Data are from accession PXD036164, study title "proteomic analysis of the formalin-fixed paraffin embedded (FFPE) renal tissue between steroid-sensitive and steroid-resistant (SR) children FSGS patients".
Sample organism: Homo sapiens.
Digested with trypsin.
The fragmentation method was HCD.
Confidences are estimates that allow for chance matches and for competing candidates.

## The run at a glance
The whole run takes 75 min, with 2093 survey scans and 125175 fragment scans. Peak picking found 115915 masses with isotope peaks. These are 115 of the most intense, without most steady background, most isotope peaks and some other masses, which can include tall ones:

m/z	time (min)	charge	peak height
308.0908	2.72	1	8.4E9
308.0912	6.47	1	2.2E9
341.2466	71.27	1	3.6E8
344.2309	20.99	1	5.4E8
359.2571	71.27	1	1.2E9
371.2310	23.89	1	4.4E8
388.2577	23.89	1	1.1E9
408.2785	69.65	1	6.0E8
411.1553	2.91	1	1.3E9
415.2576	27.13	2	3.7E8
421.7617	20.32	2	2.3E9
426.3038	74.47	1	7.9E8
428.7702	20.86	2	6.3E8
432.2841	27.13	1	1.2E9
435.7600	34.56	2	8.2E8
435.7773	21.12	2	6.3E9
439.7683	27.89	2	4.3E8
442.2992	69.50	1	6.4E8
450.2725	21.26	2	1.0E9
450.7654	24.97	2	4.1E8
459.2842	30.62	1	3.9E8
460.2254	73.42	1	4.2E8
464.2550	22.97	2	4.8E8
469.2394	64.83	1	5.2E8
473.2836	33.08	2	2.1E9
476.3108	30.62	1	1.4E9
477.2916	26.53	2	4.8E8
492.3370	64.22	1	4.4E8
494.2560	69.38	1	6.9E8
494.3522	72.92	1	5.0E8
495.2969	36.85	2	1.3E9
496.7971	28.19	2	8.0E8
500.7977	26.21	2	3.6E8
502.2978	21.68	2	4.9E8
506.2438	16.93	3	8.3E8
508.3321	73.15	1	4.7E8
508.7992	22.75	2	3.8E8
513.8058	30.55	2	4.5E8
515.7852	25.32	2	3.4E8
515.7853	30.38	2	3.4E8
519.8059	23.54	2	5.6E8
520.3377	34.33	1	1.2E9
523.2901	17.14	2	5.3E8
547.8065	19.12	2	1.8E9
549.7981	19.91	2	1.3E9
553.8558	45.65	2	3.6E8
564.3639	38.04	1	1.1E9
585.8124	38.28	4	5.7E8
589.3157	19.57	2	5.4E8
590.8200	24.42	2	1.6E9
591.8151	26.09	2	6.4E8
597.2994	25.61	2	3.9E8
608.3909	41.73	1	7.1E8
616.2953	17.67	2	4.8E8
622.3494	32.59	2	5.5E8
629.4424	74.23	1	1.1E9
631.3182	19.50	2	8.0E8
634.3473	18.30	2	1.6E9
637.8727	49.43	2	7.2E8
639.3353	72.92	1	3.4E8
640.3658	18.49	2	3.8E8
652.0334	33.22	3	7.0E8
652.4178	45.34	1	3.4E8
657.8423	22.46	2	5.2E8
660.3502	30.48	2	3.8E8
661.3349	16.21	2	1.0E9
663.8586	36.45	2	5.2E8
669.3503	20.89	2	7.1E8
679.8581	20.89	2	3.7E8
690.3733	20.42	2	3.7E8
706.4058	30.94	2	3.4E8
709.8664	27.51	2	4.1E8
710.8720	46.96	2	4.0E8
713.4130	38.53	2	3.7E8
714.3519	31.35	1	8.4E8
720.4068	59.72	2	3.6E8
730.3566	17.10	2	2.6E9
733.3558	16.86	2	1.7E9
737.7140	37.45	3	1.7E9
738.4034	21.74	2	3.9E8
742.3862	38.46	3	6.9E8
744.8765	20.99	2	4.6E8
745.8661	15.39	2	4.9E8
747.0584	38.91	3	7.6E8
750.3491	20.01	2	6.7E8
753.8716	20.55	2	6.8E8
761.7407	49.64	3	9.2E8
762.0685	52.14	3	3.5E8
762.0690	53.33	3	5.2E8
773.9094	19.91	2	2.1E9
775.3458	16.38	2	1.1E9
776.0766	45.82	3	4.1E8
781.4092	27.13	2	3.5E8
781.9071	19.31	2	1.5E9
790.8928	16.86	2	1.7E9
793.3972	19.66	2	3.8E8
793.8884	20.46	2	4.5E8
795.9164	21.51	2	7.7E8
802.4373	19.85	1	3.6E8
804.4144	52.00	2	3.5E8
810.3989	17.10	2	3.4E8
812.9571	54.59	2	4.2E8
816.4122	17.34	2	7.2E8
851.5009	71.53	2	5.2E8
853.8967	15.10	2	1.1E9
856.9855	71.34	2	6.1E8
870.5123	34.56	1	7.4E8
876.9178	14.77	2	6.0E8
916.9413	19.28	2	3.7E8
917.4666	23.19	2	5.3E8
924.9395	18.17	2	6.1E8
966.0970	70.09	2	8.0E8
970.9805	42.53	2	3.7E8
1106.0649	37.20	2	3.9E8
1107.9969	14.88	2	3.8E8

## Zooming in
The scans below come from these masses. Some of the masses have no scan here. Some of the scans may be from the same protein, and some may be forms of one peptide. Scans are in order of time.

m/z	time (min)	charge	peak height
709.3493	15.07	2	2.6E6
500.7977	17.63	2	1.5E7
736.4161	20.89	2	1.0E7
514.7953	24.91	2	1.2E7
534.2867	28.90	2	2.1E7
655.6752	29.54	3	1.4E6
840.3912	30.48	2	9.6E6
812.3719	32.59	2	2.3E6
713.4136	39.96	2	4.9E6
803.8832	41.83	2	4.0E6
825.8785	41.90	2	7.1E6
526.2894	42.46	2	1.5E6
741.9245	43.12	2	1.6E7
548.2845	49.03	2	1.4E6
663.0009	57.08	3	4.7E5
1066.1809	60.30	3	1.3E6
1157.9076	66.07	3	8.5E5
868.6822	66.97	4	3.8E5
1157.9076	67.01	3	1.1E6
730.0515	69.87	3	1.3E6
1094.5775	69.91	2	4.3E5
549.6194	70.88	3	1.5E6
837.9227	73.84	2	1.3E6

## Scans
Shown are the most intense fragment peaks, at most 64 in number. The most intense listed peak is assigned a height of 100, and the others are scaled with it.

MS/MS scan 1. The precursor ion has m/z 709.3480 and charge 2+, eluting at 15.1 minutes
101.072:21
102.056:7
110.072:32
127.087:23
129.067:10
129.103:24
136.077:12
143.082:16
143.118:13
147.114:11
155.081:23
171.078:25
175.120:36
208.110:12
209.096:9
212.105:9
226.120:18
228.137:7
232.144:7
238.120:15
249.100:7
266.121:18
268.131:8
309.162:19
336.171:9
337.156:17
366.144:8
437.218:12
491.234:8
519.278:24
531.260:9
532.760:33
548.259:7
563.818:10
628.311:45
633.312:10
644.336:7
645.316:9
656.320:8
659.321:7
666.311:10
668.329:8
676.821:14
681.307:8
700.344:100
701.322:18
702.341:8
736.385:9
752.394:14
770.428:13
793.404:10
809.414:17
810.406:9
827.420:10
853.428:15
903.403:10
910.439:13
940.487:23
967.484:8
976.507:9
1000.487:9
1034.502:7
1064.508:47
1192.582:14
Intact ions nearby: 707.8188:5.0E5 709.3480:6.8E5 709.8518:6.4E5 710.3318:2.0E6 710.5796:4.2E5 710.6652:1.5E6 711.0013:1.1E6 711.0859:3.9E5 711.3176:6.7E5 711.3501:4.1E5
Marked peaks:
* 175.12 = y1
* 531.26 = y5
* 628.31 = y6
* 853.43 = y8
* 910.44 = y9
* 1064.51 = y11
* 532.76 = y11++
* 1192.58 = y13
* 645.32 = y14++
* 226.12 = b2
* 208.11 = b2-H2O
* 209.10 = b2-NH3
* 336.17 = b4-H2O
* 337.16 = b4-NH3
* 491.23 = b6-NH3
* 548.26 = b7-NH3
* 967.48 = b11-NH3
* 101.07 = a1
* 700.34 = parent-H2O++
* 127.09 = int. PG-CO
* 129.07 = int. GA
* 155.08 = int. PG
* 212.11 = int. PGG
* 437.22 = int. PGGPQ
Best candidate: QPGAPGGPQPPGSDR
Confidence: 90%

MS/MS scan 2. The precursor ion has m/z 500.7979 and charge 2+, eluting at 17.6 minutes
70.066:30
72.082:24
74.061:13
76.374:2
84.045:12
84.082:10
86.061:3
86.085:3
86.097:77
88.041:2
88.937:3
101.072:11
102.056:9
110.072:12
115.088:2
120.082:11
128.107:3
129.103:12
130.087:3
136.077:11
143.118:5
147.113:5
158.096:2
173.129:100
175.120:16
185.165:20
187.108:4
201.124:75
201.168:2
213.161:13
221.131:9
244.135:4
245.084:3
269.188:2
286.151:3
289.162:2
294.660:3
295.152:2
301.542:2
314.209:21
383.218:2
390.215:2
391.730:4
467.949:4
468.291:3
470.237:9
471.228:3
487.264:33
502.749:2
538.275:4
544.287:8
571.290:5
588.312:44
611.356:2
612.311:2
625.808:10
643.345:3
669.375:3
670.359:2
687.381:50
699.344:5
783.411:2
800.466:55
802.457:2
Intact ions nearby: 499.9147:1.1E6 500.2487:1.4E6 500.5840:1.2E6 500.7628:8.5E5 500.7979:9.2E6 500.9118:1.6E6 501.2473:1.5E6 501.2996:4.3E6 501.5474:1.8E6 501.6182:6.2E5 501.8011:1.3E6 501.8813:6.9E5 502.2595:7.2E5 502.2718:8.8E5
Marked peaks:
* 175.12 = y1
* 390.22 = y3
* 487.26 = y4
* 244.14 = y4++
* 588.31 = y5
* 294.66 = y5++
* 687.38 = y6
* 800.47 = y7
* 201.12 = b2
* 314.21 = b3
* 286.15 = y2-NH3
* 470.24 = y4-NH3
* 571.29 = y5-NH3
* 669.38 = y6-H2O
* 670.36 = y6-NH3
* 391.73 = y7-H2O++
* 74.06 = a1
* 173.13 = a2
* 185.17 = int. VI-CO
* 213.16 = int. VI
* 70.07 = imm. P
* 72.08 = imm. V
* 84.05 = imm. Q-NH3
* 86.10 = imm. L/I
* 101.07 = imm. Q
Best candidate: TVIVTPSQR
Confidence: 99%

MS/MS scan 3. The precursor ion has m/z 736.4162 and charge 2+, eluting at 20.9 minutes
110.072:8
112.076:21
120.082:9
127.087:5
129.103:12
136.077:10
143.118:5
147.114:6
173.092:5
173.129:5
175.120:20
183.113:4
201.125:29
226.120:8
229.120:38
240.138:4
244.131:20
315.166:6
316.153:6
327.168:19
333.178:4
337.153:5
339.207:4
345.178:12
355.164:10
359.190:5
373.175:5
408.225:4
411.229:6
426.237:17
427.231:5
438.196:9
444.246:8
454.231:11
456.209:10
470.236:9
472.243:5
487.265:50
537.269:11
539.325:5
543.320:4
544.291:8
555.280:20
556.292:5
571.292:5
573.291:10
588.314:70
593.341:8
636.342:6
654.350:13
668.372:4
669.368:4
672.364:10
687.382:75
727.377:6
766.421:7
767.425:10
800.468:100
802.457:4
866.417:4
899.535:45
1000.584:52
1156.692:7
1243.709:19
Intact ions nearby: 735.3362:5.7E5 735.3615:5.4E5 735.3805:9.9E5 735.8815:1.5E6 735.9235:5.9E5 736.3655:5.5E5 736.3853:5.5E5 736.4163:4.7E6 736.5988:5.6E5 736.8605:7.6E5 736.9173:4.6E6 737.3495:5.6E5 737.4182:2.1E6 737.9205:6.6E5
Relative to scan 2, this peptide measures about 471.24 Da heavier. Recurring here: that scan's y1, y4, y5, y6 and y7. Shifted by that mass: that scan's b2 to 672.36 (b6 here).
Marked peaks:
* 175.12 = y1
* 487.27 = y4
* 588.31 = y5
* 687.38 = y6
* 800.47 = y7
* 899.54 = y8
* 1000.58 = y9
* 1243.71 = y11
* 229.12 = b2
* 316.15 = b3
* 472.24 = b4
* 573.29 = b5
* 672.36 = b6
* 470.24 = y4-NH3
* 571.29 = y5-NH3
* 669.37 = y6-H2O
* 454.23 = b4-H2O
* 555.28 = b5-H2O
* 654.35 = b6-H2O
* 201.13 = a2
* 444.25 = a4
* 226.12 = int. SK[Formyl]-H2O
* 244.13 = int. SK[Formyl]
* 327.17 = int. SK[Formyl]T-H2O
* 345.18 = int. SK[Formyl]T
* 355.16 = int. ESK[Formyl]-H2O
* 373.18 = int. ESK[Formyl]
Best candidate: VESK[Formyl]TVIVTPSQR
Confidence: 90%

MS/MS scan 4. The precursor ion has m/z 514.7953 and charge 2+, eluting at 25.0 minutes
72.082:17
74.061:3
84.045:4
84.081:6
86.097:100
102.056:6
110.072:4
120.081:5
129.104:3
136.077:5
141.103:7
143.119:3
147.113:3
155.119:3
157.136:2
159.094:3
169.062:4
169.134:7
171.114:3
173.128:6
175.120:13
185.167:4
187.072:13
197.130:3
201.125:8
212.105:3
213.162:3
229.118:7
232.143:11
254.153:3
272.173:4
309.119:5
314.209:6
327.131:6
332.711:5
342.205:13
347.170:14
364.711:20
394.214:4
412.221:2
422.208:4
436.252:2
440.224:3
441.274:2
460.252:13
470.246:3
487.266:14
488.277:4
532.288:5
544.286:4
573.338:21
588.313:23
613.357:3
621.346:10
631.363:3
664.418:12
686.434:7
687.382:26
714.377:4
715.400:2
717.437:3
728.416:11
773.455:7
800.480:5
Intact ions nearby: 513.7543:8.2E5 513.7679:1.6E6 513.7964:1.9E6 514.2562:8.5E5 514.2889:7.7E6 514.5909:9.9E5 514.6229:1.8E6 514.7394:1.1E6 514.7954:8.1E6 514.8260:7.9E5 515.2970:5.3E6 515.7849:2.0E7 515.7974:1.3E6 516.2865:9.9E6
Compared with scan 2, this peptide measures about 27.99 Da heavier. Recurring here: scan 2's y1, y4, y5 and y6. Shifted by that mass: that scan's b2 to 229.12, b3 to 342.21.
Marked peaks:
* 175.12 = y1
* 487.27 = y4
* 588.31 = y5
* 687.38 = y6
* 229.12 = b2
* 342.21 = b3
* 441.27 = b4
* 102.06 = a1
* 201.13 = a2
* 314.21 = a3
* 185.17 = int. VI-CO
* 213.16 = int. VI
* 72.08 = imm. V
* 74.06 = imm. T
* 84.05 = imm. Q-NH3
* 86.10 = imm. L/I
Best candidate: [Formyl]-TVIVTPSQR
Confidence: 80%
Other contenders: none of these (20%)

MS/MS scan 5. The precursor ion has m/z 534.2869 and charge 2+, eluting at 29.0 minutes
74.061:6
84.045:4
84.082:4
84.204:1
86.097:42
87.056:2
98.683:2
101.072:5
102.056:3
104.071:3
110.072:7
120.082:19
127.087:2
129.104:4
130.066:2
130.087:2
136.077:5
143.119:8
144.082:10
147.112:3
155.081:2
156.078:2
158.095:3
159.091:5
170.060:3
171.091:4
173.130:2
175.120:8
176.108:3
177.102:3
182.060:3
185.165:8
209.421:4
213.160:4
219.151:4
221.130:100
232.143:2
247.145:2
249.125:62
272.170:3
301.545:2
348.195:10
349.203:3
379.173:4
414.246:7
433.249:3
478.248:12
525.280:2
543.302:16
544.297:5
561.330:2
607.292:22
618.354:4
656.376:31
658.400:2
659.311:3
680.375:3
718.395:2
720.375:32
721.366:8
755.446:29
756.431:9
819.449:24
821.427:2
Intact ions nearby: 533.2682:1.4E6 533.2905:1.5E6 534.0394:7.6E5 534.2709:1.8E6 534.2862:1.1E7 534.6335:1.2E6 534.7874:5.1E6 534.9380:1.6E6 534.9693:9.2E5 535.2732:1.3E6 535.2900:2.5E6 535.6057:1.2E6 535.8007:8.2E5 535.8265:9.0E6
Marked peaks:
* 175.12 = y1
* 232.14 = y2
* 379.17 = y3
* 478.25 = y4
* 607.29 = y5
* 720.38 = y6
* 819.45 = y7
* 249.13 = b2
* 348.20 = b3
* 158.10 = y1-NH3
* 414.25 = y4-CH4SO
* 656.38 = y6-CH4SO
* 755.45 = y7-CH4SO
* 74.06 = a1
* 221.13 = a2
* 525.28 = parent-H2O++
* 185.17 = int. VL-CO
* 213.16 = int. VL
* 219.15 = int. FV-CO
* 247.15 = int. FV
* 84.05 = imm. E-H2O
* 86.10 = imm. L/I
* 102.06 = imm. E
* 120.08 = imm. F
Best candidate: TFVLEVM[Oxidation]GR
Confidence: 99%

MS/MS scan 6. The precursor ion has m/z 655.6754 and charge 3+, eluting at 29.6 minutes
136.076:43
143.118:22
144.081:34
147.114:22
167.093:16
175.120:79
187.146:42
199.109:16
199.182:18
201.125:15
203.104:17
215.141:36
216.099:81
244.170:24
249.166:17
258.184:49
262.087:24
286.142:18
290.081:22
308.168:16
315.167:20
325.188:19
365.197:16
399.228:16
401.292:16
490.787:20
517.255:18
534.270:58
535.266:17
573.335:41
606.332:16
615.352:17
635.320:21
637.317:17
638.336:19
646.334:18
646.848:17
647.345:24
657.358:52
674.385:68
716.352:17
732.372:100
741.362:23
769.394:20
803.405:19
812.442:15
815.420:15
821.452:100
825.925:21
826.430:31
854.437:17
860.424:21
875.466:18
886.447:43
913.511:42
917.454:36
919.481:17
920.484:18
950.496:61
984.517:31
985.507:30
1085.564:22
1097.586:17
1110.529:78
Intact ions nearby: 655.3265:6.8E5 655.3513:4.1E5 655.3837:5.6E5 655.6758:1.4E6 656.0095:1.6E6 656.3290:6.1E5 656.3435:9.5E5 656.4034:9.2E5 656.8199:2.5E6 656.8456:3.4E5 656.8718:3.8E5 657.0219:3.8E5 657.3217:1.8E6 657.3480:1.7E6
Marked peaks:
* 175.12 = y1
* 534.27 = y4
* 635.32 = y5
* 732.37 = y6
* 803.41 = y7
* 860.42 = y8
* 917.45 = y9
* 769.39 = y14++
* 825.93 = y15++
* 875.47 = y16++
* 216.10 = b2
* 315.17 = b3
* 365.20 = int. LGH[Carbamidomethyl]
* 826.43 = y15++ isotope
Best candidate: TNVLGH[Carbamidomethyl]LQQGGAPTPFDR
Confidence: 70%
Other contenders: none of these (30%)

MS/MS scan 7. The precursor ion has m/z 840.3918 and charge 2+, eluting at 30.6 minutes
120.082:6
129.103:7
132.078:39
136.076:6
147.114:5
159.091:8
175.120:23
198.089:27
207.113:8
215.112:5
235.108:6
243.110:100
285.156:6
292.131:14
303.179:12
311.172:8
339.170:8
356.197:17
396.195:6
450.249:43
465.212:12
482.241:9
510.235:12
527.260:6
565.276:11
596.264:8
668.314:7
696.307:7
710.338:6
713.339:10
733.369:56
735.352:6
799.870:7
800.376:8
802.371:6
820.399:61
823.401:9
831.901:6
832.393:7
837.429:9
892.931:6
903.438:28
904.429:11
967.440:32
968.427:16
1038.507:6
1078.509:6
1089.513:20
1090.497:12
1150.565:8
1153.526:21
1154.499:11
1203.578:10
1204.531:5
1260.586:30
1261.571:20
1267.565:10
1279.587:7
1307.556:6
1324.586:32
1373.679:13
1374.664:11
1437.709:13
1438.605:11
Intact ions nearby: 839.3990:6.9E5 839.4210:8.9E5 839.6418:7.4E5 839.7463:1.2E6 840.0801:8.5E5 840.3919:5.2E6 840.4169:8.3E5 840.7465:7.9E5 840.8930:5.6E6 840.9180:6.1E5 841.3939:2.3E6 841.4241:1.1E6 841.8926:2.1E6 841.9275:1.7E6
Marked peaks:
* 175.12 = y1
* 303.18 = y2
* 450.25 = y3
* 565.28 = y4
* 733.37 = y6
* 820.40 = y7
* 967.44 = y8
* 1153.53 = y9
* 1267.57 = y10
* 1324.59 = y11
* 243.11 = b2
* 356.20 = b3
* 527.26 = b5
* 713.34 = b6
* 903.44 = y8-CH4SO
* 1089.51 = y9-CH4SO
* 1260.59 = y11-CH4SO
* 1307.56 = y11-NH3
* 710.34 = y12-H2O++
* 339.17 = b3-NH3
* 396.20 = b4-NH3
* 510.24 = b5-NH3
* 696.31 = b6-NH3
* 215.11 = a2
* 285.16 = int. LGN
* 120.08 = imm. F
* 159.09 = imm. W
Best candidate: [Carbamidomethyl]-GQLGNWM[Oxidation]SPADFQR
Confidence: 65%
Other contenders: none of these (35%)

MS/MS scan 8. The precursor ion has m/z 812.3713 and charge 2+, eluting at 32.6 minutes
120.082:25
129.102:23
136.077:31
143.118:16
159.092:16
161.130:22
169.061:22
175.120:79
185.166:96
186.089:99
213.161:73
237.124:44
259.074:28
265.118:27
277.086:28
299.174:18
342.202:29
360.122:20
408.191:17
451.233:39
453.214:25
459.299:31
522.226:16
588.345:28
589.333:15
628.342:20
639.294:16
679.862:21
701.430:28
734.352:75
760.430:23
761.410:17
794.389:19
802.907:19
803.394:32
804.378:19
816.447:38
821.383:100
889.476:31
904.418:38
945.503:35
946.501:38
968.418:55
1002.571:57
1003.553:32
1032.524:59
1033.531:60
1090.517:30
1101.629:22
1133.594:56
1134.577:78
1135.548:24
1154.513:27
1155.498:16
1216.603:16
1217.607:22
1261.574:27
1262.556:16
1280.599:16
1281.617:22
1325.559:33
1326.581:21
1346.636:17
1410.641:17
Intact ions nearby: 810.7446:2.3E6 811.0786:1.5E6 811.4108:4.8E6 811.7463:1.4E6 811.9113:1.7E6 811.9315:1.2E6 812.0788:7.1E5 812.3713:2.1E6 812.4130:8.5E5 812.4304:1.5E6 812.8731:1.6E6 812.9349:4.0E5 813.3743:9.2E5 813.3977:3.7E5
Marked peaks:
* 175.12 = y1
* 451.23 = y3
* 734.35 = y6
* 821.38 = y7
* 968.42 = y8
* 1325.56 = y11
* 186.09 = b2
* 299.17 = b3
* 904.42 = y8-CH4SO
* 1261.57 = y11-CH4SO
* 169.06 = b2-NH3
* 453.21 = b5-NH3
* 639.29 = b6-NH3
* 1155.50 = b11-H2O
* 120.08 = imm. F
* 159.09 = imm. W
Best candidate: GQLGNWM[Oxidation]SPADFQ[Deamidated]R
Confidence: 98%

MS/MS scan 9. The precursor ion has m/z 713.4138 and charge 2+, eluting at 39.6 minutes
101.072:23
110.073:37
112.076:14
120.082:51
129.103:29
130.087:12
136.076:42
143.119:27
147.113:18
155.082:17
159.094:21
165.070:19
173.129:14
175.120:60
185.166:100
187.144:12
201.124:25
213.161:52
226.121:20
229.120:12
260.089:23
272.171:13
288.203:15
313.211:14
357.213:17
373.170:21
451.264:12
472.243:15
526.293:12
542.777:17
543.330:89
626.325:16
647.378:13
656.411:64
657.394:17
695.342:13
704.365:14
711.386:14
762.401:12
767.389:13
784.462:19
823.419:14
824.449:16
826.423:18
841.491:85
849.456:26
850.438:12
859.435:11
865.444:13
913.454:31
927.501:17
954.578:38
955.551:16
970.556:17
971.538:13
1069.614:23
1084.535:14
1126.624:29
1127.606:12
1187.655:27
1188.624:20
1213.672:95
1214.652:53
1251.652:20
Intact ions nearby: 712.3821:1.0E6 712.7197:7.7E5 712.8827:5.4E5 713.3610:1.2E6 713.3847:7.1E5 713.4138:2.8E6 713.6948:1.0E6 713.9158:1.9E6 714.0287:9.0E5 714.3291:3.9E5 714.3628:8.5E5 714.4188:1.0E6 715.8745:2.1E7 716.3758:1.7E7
Marked peaks:
* 175.12 = y1
* 288.20 = y2
* 543.33 = y5
* 656.41 = y6
* 784.46 = y7
* 841.49 = y8
* 954.58 = y9
* 1069.61 = y10
* 1126.62 = y11
* 1213.67 = y12
* 213.16 = b2
* 357.21 = b4
* 472.24 = b5
* 526.29 = y5-NH3
* 185.17 = a2
* 173.13 = int. LS-CO
* 201.12 = int. LS
* 229.12 = int. DL
* 260.09 = int. SGD
* 101.07 = imm. Q
Best candidate: VLSGDLGQLPTGIR
Confidence: 99%

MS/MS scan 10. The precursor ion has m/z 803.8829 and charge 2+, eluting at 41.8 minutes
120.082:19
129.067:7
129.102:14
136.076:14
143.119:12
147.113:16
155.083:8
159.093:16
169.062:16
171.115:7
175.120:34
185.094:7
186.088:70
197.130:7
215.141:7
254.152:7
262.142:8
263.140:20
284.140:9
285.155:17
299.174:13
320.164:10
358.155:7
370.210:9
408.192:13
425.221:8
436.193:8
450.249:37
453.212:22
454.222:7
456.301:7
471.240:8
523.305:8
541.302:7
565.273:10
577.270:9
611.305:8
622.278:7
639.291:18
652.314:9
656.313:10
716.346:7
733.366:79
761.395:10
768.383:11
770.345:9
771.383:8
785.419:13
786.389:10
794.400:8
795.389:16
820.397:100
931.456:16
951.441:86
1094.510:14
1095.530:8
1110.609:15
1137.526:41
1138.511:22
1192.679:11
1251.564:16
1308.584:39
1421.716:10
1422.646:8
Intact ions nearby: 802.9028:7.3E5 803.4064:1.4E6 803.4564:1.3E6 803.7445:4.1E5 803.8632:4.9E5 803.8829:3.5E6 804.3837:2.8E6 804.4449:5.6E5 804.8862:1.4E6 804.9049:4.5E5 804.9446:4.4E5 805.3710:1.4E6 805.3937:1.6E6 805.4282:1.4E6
Against scan 8, the neutral mass is about 16.98 Da lighter. The peaks in common include scan 8's b2, b3 and y1. Moved by the same mass: scan 8's y8 to 951.44, y11 to 1308.58.
Marked peaks:
* 175.12 = y1
* 450.25 = y3
* 565.27 = y4
* 733.37 = y6
* 820.40 = y7
* 951.44 = y8
* 1137.53 = y9
* 1251.56 = y10
* 1308.58 = y11
* 186.09 = b2
* 299.17 = b3
* 656.31 = b6
* 716.35 = y6-NH3
* 169.06 = b2-NH3
* 453.21 = b5-NH3
* 639.29 = b6-NH3
* 143.12 = int. LG-CO
* 171.12 = int. LG
* 185.09 = int. SP
* 285.16 = int. LGN
* 358.16 = int. GNW
* 471.24 = int. LGNW
* 120.08 = imm. F
* 159.09 = imm. W
Best candidate: GQLGNWMSPADFQR
Confidence: 99%

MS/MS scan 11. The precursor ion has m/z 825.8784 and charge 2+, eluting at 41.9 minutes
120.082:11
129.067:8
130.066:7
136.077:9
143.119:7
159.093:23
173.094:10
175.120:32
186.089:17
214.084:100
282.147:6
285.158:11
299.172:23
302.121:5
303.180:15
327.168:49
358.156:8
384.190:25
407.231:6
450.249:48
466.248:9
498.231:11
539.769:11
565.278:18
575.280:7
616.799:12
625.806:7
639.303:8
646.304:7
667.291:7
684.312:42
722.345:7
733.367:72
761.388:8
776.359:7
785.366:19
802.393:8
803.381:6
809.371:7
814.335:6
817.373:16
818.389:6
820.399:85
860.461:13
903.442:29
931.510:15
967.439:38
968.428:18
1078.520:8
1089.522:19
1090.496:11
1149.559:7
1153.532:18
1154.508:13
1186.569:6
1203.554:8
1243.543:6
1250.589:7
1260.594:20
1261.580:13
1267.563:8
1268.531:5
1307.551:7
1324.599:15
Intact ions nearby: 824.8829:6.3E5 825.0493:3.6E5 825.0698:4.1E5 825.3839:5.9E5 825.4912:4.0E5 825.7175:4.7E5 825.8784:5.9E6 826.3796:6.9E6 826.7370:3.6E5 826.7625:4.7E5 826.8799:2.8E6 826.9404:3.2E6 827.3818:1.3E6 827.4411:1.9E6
Compared with scan 10, this peptide measures about 43.99 Da heavier. Recurring here: that scan's y1, y3, y4, y6 and y7.
Marked peaks:
* 175.12 = y1
* 303.18 = y2
* 450.25 = y3
* 565.28 = y4
* 733.37 = y6
* 820.40 = y7
* 967.44 = y8
* 1267.56 = y10
* 214.08 = b2
* 327.17 = b3
* 384.19 = b4
* 498.23 = b5
* 684.31 = b6
* 802.39 = y7-H2O
* 803.38 = y7-NH3
* 903.44 = y8-CH4SO
* 1089.52 = y9-CH4SO
* 1203.55 = y10-CH4SO
* 1307.55 = y11-NH3
* 667.29 = b6-NH3
* 186.09 = a2
* 299.17 = a3
* 285.16 = int. LGN
* 358.16 = int. GNW
* 120.08 = imm. F
* 159.09 = imm. W
Best candidate: [Formyl]-GQLGNWM[Oxidation]SPADFQR
Confidence: 90%

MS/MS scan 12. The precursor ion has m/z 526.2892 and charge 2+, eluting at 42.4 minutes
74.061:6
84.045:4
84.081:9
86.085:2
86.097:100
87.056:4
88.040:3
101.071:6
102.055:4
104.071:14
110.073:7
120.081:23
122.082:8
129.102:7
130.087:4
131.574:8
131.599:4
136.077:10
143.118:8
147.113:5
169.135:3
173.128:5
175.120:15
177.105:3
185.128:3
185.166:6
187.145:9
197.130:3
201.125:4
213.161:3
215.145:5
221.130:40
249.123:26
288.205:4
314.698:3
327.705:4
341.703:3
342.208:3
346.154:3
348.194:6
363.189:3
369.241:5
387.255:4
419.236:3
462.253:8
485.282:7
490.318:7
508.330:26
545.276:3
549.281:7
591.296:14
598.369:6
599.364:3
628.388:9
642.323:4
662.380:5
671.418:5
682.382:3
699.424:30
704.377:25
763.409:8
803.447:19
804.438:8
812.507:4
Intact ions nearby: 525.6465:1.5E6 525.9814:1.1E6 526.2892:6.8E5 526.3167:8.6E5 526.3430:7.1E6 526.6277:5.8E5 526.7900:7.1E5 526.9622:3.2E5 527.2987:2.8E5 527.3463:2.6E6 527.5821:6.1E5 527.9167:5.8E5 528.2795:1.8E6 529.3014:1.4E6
Against scan 5, this peptide measures about 16.00 Da lighter. Shared peaks include scan 5's b2, b3 and y1. Moved by the same mass: that scan's y4 to 462.25, y5 to 591.30, y6 to 704.38, y7 to 803.45.
Marked peaks:
* 175.12 = y1
* 363.19 = y3
* 462.25 = y4
* 591.30 = y5
* 704.38 = y6
* 803.45 = y7
* 249.12 = b2
* 348.19 = b3
* 346.15 = y3-NH3
* 74.06 = a1
* 221.13 = a2
* 185.17 = int. VL-CO
* 213.16 = int. VL
* 84.05 = imm. E-H2O
* 86.10 = imm. L/I
* 102.06 = imm. E
* 120.08 = imm. F
Best candidate: TFVLEVMGR
Confidence: 99%

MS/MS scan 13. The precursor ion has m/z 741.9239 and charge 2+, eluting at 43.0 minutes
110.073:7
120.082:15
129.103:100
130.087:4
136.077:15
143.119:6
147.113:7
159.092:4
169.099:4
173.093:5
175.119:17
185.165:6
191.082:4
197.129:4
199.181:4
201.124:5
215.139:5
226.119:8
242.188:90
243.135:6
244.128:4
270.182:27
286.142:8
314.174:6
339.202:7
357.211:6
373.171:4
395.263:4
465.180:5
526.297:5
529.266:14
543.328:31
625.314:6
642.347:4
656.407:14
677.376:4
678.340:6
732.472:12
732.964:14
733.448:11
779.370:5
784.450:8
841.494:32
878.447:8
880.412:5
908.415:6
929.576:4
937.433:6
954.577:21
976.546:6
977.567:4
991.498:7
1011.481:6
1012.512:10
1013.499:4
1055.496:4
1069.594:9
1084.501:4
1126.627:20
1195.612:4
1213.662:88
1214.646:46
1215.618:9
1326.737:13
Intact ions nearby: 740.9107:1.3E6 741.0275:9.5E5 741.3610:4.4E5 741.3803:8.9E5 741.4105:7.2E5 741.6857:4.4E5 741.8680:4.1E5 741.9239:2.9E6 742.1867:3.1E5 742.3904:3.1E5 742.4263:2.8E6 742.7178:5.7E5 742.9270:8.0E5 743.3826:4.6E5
Relative to scan 9, the neutral mass is about 57.02 Da heavier. Shared peaks include scan 9's y1, y5, y6, y8, y9, y10, y11 and y12. Moved by the same mass: that scan's b2 to 270.18, b5 to 529.27.
Marked peaks:
* 175.12 = y1
* 543.33 = y5
* 656.41 = y6
* 841.49 = y8
* 954.58 = y9
* 1069.59 = y10
* 1126.63 = y11
* 1213.66 = y12
* 1326.74 = y13
* 270.18 = b2
* 357.21 = b3
* 529.27 = b5
* 642.35 = b6
* 1195.61 = b12
* 526.30 = y5-NH3
* 339.20 = b3-H2O
* 129.10 = a1
* 242.19 = a2
* 201.12 = int. LS
* 286.14 = int. GDL
* 373.17 = int. LSGD
Best candidate: [Carbamidomethyl]-VLSGDLGQLPTGIR
Confidence: 85%
Other contenders: none of these (15%)

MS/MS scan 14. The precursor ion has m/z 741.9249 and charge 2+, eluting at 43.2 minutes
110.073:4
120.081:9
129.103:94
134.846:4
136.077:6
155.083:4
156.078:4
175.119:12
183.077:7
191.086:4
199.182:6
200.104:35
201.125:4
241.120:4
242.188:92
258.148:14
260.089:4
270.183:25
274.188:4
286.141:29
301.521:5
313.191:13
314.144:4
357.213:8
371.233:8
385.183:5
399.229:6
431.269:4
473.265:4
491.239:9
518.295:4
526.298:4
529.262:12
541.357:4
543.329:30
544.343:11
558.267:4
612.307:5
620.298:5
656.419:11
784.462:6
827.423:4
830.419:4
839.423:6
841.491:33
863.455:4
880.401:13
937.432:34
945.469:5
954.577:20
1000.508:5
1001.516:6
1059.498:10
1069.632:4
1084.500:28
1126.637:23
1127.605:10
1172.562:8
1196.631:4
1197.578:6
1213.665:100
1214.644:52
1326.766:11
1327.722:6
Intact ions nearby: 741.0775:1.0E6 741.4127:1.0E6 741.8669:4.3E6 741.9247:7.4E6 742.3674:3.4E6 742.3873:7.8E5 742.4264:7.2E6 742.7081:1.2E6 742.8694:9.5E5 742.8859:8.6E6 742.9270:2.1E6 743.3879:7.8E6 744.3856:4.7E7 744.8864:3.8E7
The same precursor as scan 13 and at about the same time. Shared peaks include scan 13's b5, y1, y5, y6, y8, y9, y11 and y12.
Marked peaks:
* 175.12 = y1
* 543.33 = y5
* 656.42 = y6
* 784.46 = y7
* 841.49 = y8
* 954.58 = y9
* 1126.64 = y11
* 1213.67 = y12
* 270.18 = b2
* 357.21 = b3
* 529.26 = b5
* 827.42 = b8
* 526.30 = y5-NH3
* 1196.63 = y12-NH3
* 129.10 = a1
* 242.19 = a2
* 201.13 = int. LS
* 258.15 = int. LSG
* 260.09 = int. SGD
* 286.14 = int. GDL
Best candidate: [Carbamidomethyl]-VLSGDLGQLPTGIR
Confidence: 65%
Other contenders: none of these (35%)

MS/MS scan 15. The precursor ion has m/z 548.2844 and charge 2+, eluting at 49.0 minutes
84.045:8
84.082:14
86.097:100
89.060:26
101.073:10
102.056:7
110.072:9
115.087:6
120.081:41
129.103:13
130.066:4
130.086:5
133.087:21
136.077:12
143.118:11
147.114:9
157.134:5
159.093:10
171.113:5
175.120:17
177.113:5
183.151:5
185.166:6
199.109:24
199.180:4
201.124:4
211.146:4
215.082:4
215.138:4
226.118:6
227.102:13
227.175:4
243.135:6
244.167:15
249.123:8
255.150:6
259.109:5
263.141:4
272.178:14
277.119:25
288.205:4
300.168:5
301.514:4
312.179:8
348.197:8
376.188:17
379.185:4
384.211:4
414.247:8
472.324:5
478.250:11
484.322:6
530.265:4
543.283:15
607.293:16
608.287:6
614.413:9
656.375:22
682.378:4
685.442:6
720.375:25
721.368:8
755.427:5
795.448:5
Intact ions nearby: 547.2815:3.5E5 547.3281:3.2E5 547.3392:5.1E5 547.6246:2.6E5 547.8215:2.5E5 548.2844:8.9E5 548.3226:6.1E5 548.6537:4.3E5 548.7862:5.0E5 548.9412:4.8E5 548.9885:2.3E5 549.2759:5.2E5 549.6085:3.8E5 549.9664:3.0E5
Compared with scan 5, this peptide measures about 28.00 Da heavier. The peaks in common include scan 5's y1, y4, y5 and y6. Shifted by that mass: that scan's b2 to 277.12, b3 to 376.19.
Marked peaks:
* 175.12 = y1
* 379.19 = y3
* 478.25 = y4
* 607.29 = y5
* 720.38 = y6
* 277.12 = b2
* 376.19 = b3
* 414.25 = y4-CH4SO
* 656.38 = y6-CH4SO
* 259.11 = b2-H2O
* 102.06 = a1
* 249.12 = a2
* 348.20 = a3
* 84.05 = imm. E-H2O
* 86.10 = imm. L/I
* 120.08 = imm. F
Best candidate: [Formyl]-TFVLEVM[Oxidation]GR
Confidence: 85%
Other contenders: none of these (15%)

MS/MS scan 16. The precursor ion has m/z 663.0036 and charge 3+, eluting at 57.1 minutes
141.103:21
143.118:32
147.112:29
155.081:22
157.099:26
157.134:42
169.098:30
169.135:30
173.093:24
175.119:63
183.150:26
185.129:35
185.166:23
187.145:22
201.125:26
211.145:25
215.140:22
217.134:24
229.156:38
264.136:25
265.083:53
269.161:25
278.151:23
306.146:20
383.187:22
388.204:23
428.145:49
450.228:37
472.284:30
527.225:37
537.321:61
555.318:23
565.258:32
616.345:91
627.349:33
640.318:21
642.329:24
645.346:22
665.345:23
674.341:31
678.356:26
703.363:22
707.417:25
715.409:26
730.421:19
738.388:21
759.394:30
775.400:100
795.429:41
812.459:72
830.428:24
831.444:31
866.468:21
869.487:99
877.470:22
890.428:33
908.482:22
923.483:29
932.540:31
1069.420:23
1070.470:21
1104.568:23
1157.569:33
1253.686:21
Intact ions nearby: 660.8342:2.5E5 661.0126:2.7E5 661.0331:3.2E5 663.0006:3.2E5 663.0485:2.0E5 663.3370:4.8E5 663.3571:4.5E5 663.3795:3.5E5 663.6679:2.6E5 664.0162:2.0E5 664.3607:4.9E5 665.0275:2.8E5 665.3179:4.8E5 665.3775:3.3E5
Marked peaks:
* 175.12 = y1
* 472.28 = y4
* 616.35 = y6
* 715.41 = y7
* 812.46 = y8
* 869.49 = y9
* 674.34 = y13++
* 265.08 = b2
* 428.15 = b3
* 527.23 = b4
* 795.43 = y8-NH3
* 665.35 = y13-H2O++
Best candidate: TM[Dioxidation]YVLPFSM[Oxidation]GPVGSPLSR
Confidence: 75%
Other contenders: TM[Dioxidation]YVLP[Oxidation]FSMGPVGSPLSR (15%); none of these (10%)
These differ only in where the modification sits.

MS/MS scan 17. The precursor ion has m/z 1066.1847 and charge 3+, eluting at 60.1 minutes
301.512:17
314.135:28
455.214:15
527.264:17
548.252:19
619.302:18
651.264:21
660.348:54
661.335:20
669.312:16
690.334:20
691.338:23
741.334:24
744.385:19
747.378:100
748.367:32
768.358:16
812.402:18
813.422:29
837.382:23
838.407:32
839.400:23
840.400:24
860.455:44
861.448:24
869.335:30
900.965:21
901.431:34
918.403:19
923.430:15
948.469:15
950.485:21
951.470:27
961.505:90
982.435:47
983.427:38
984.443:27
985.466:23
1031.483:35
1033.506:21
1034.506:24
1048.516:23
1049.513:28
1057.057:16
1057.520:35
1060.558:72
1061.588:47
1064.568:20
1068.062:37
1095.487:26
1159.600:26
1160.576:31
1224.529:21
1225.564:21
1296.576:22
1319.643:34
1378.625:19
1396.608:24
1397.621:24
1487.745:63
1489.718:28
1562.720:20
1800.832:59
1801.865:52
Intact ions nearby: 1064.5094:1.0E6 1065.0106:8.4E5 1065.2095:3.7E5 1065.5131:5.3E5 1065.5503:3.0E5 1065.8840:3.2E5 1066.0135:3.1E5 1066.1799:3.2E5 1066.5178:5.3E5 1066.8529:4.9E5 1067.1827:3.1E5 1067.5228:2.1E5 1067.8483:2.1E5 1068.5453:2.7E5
Marked peaks:
* 660.35 = y6
* 747.38 = y7
* 860.46 = y8
* 961.51 = y9
* 1060.56 = y10
* 1487.75 = y14
* 744.39 = y14++
* 900.97 = y17++
* 951.47 = y18++
* 869.34 = b8
* 1095.49 = b10
* 1224.53 = b11
* 1396.61 = b13
* 918.40 = b9-CH4SO
* 1031.48 = b10-CH4SO
* 1378.63 = b13-H2O
* 314.14 = int. TPD
* 527.26 = int. PAC[Carbamidomethyl]VV
* 1397.62 = b13 isotope
Best candidate: MGM[Dioxidation]EAVM[Oxidation]ALLEATPDTPAC[Carbamidomethyl]VVTLSGNQSVR
Confidence: 30%
Other contenders: none of these (70%)

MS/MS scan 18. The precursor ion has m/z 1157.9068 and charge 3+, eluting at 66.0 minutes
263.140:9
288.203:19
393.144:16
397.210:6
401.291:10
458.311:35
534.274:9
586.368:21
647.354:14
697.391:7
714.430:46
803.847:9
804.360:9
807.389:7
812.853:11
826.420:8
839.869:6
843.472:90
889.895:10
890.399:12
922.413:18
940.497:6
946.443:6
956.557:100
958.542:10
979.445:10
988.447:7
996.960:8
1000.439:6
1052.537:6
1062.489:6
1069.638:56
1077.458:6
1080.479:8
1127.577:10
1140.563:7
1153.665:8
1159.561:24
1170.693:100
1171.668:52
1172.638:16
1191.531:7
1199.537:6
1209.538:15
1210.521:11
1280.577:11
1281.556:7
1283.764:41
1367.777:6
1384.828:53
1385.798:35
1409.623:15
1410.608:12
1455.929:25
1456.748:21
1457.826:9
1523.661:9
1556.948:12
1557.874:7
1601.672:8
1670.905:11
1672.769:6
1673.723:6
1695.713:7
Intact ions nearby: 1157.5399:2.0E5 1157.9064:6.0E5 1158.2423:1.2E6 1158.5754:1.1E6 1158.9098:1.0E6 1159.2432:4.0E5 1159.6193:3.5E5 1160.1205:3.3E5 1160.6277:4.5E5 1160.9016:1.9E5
Marked peaks:
* 288.20 = y2
* 401.29 = y3
* 458.31 = y4
* 586.37 = y5
* 714.43 = y6
* 843.47 = y7
* 956.56 = y8
* 1069.64 = y9
* 1170.69 = y10
* 1283.76 = y11
* 1384.83 = y12
* 393.14 = b3
* 1199.54 = b10
* 1601.67 = b14
* 697.39 = y6-NH3
* 1153.67 = y10-NH3
* 1367.78 = y12-NH3
* 397.21 = int. PEGI
* 647.35 = int. PEGIHI
Best candidate: LC[Trioxidation]QPEGIHIC[Carbamidomethyl]DGTEAENTATLTLLEQQGLIR
Confidence: 40%
Other contenders: none of these (60%)

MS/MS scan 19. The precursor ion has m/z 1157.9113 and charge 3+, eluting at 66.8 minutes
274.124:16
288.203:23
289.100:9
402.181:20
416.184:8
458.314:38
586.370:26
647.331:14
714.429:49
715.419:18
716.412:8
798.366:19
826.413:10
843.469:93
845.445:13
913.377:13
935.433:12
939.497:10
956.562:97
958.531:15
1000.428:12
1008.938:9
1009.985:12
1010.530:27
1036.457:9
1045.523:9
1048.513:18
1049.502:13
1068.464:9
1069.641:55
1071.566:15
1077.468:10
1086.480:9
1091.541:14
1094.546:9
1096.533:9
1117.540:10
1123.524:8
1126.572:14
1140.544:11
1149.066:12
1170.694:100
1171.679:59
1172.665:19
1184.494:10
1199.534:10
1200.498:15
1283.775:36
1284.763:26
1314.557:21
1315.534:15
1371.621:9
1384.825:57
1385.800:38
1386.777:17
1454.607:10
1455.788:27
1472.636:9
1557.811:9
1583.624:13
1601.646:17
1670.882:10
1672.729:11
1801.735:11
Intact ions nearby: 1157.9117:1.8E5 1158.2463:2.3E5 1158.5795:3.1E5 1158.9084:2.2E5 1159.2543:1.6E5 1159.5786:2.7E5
Marked peaks:
* 288.20 = y2
* 458.31 = y4
* 586.37 = y5
* 714.43 = y6
* 843.47 = y7
* 956.56 = y8
* 1069.64 = y9
* 1170.69 = y10
* 1283.78 = y11
* 1384.83 = y12
* 274.12 = b2
* 402.18 = b3
* 798.37 = b7
* 935.43 = b8
* 1048.51 = b9
* 1199.53 = b10
* 1314.56 = b11
* 1472.64 = b13
* 1601.65 = b14
* 1801.74 = b16
* 1454.61 = b13-H2O
* 1583.62 = b14-H2O
* 289.10 = int. C[Carbamidomethyl]Q
Best candidate: LC[Carbamidomethyl]QPEGIHIC[Trioxidation]DGTEAENTATLTLLEQQGLIR
Confidence: 90%

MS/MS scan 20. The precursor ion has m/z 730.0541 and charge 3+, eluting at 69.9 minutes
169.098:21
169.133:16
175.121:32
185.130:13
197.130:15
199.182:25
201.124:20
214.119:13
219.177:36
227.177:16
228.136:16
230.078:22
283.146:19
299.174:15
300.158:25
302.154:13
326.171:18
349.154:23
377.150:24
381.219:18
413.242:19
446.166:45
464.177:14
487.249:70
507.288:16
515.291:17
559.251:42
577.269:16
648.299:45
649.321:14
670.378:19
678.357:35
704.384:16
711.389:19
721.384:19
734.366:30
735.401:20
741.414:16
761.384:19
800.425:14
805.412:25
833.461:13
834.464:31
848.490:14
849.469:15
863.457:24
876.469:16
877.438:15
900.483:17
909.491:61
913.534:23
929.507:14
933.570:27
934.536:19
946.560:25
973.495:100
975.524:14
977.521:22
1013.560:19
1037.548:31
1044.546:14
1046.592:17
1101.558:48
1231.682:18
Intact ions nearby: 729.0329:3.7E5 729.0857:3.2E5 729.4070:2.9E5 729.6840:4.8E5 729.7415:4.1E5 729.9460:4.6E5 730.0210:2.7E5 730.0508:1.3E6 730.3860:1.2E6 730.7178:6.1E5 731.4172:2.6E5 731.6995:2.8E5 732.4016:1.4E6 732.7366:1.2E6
Marked peaks:
* 175.12 = y1
* 734.37 = y7
* 805.41 = y8
* 973.50 = y10
* 487.25 = y10++
* 1044.55 = y11
* 1101.56 = y12
* 230.08 = b2
* 377.15 = b3
* 464.18 = b4
* 577.27 = b5
* 648.30 = b6
* 761.38 = b7
* 909.49 = y10-CH4SO
* 649.32 = y14-NH3++
* 446.17 = b4-H2O
* 559.25 = b5-H2O
* 349.15 = a3
* 228.14 = int. VGA
Best candidate: [Formyl]-SNFSLAILNVGAPAAGM[Oxidation]NAAVR
Confidence: 90%

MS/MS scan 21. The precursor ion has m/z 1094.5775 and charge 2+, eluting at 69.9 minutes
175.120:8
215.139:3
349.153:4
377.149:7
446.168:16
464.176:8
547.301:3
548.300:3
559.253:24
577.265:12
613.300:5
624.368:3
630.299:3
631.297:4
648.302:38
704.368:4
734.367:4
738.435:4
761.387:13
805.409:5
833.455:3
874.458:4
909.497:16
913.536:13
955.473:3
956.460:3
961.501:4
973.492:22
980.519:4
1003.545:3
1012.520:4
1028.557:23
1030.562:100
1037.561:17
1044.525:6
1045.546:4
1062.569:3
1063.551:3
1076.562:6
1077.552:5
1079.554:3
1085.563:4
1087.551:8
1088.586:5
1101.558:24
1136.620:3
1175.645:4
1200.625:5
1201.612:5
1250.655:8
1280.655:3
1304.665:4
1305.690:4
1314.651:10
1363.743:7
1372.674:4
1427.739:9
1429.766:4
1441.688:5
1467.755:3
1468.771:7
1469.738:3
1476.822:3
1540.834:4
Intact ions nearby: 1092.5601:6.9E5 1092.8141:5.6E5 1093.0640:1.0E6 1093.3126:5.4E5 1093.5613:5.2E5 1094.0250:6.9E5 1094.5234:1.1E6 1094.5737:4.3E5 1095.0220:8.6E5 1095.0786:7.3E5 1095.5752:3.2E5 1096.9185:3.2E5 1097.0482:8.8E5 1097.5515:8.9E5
The same neutral mass as scan 20, in a different charge state and at about the same time. Recurring here: that scan's b6, b7, y1, y7, y8, y10, y11 and y12.
Marked peaks:
* 175.12 = y1
* 734.37 = y7
* 805.41 = y8
* 973.49 = y10
* 1044.53 = y11
* 1101.56 = y12
* 1200.63 = y13
* 1314.65 = y14
* 1427.74 = y15
* 1540.83 = y16
* 377.15 = b3
* 464.18 = b4
* 577.27 = b5
* 648.30 = b6
* 761.39 = b7
* 874.46 = b8
* 909.50 = y10-CH4SO
* 956.46 = y10-NH3
* 1037.56 = y12-CH4SO
* 1136.62 = y13-CH4SO
* 1363.74 = y15-CH4SO
* 1028.56 = y21-NH3++
* 446.17 = b4-H2O
* 559.25 = b5-H2O
* 630.30 = b6-H2O
* 349.15 = a3
* 1062.57 = parent-CH4SO++
* 1085.56 = parent-H2O++
Best candidate: [Formyl]-SNFSLAILNVGAPAAGM[Oxidation]NAAVR
Confidence: 90%

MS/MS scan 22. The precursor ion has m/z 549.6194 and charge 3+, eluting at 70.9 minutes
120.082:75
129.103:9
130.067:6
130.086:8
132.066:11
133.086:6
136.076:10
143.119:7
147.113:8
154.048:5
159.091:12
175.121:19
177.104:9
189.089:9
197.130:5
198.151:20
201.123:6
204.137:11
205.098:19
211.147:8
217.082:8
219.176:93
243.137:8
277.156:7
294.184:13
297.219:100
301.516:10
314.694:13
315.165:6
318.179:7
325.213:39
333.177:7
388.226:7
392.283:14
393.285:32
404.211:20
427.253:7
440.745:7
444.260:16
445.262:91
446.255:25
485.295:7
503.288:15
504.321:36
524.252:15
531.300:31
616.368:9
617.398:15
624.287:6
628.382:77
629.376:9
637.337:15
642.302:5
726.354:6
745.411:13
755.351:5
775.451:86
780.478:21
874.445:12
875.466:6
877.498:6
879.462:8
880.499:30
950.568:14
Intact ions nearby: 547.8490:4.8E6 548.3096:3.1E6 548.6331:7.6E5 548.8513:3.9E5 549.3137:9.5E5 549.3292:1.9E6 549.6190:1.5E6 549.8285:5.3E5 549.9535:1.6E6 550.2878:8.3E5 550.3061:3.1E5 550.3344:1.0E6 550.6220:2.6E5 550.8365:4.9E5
Marked peaks:
* 147.11 = y1
* 204.14 = y2
* 333.18 = y3
* 404.21 = y4
* 503.29 = y5
* 616.37 = y6
* 745.41 = y7
* 874.45 = y8
* 217.08 = b2
* 129.10 = y1-H2O
* 130.09 = y1-NH3
* 315.17 = y3-H2O
* 243.14 = y5-H2O++
* 189.09 = a2
* 159.09 = imm. W
Best candidate: SEWGSLLEELVAEGK
Confidence: 90%

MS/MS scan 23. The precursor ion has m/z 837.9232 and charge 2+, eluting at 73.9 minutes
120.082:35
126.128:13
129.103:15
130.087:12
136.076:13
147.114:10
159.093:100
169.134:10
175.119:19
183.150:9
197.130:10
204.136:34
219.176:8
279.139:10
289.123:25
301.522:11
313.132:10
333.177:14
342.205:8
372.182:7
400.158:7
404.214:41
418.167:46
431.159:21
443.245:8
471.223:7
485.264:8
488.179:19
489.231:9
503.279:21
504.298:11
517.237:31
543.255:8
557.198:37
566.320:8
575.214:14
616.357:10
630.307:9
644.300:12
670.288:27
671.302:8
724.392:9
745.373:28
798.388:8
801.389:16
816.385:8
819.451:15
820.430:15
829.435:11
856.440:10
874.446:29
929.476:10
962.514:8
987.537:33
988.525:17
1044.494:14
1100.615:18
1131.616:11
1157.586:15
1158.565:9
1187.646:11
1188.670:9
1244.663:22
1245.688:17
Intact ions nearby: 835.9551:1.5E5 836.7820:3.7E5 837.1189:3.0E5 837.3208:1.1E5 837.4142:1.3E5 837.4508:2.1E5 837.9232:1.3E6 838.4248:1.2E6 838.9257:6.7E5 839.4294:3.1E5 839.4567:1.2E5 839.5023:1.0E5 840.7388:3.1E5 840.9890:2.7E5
Relative to scan 22, the neutral mass is about 28.00 Da heavier. Shared peaks include scan 22's y1, y2, y3, y4, y5, y6 and y8.
Marked peaks:
* 147.11 = y1
* 204.14 = y2
* 333.18 = y3
* 404.21 = y4
* 503.28 = y5
* 616.36 = y6
* 874.45 = y8
* 987.54 = y9
* 1100.62 = y10
* 1187.65 = y11
* 1244.66 = y12
* 431.16 = b3
* 488.18 = b4
* 575.21 = b5
* 801.39 = b7
* 129.10 = y1-H2O
* 130.09 = y1-NH3
* 485.26 = y5-H2O
* 856.44 = y8-H2O
* 557.20 = b5-H2O
* 670.29 = b6-H2O
* 342.21 = int. ELV
* 159.09 = imm. W
Best candidate: [Formyl]-SEWGSLLEELVAEGK
Confidence: 90%

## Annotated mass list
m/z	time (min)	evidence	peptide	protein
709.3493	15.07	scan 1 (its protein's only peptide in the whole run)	QPGAPGGPQPPGSDR	SGPP1 (rests on one peptide)
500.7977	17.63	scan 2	TVIVTPSQR	PCK2
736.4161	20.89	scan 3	VESK[Formyl]TVIVTPSQR	PCK2
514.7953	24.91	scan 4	[Formyl]-TVIVTPSQR (uncertain)	PCK2, if the peptide is right
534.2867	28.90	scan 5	TFVLEVM[Oxidation]GR	PFKL (or a close relative)
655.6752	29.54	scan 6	TNVLGH[Carbamidomethyl]LQQGGAPTPFDR (uncertain)	PFKL, if the peptide is right
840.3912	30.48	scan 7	[Carbamidomethyl]-GQLGNWM[Oxidation]SPADFQR (uncertain)	PCK2, if the peptide is right
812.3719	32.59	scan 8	GQLGNWM[Oxidation]SPADFQ[Deamidated]R	PCK2
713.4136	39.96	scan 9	VLSGDLGQLPTGIR	PCK2
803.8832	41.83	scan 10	GQLGNWMSPADFQR	PCK2
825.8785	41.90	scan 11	[Formyl]-GQLGNWM[Oxidation]SPADFQR	PCK2
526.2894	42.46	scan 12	TFVLEVMGR	PFKL (or a close relative)
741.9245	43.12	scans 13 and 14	[Carbamidomethyl]-VLSGDLGQLPTGIR	PCK2
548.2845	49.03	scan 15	[Formyl]-TFVLEVM[Oxidation]GR	PFKL (or a close relative)
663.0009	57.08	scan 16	TM[Dioxidation]YVLPFSM[Oxidation]GPVGSPLSR (site uncertain)	PCK2
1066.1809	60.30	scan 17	MGM[Dioxidation]EAVM[Oxidation]ALLEATPDTPAC[Carbamidomethyl]VVTLSGNQSVR (only a guess)	PFKL, if the peptide is right
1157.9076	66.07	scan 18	LC[Trioxidation]QPEGIHIC[Carbamidomethyl]DGTEAENTATLTLLEQQGLIR (only a guess)	PCK2, if the peptide is right
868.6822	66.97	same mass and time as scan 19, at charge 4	LC[Carbamidomethyl]QPEGIHIC[Trioxidation]DGTEAENTATLTLLEQQGLIR	PCK2
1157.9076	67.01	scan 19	LC[Carbamidomethyl]QPEGIHIC[Trioxidation]DGTEAENTATLTLLEQQGLIR	PCK2
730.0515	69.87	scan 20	[Formyl]-SNFSLAILNVGAPAAGM[Oxidation]NAAVR	PFKL
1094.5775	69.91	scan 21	[Formyl]-SNFSLAILNVGAPAAGM[Oxidation]NAAVR	PFKL
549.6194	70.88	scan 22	SEWGSLLEELVAEGK	PFKL
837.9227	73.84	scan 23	[Formyl]-SEWGSLLEELVAEGK	PFKL

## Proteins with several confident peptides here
- Scans 2, 3, 8, 9, 10, 11, 13, 16 and 19: 6 peptides of Phosphoenolpyruvate carboxykinase [GTP], mitochondrial (PCK2, Q16822). These scans cover residues 32-45, 54-84, 105-117, 129-142 and 156-173 of its 640 residues. Scans 4, 7, 14 and 18 may belong here too.
- Scans 5, 12, 15, 20, 21, 22 and 23: 3 peptides of ATP-dependent 6-phosphofructokinase, liver type (PFKL, P17858). These scans cover residues 130-144, 202-210 and 398-419 of its 780 residues. 1 of the peptides could also come from a close relative. Scans 6 and 17 may belong here too.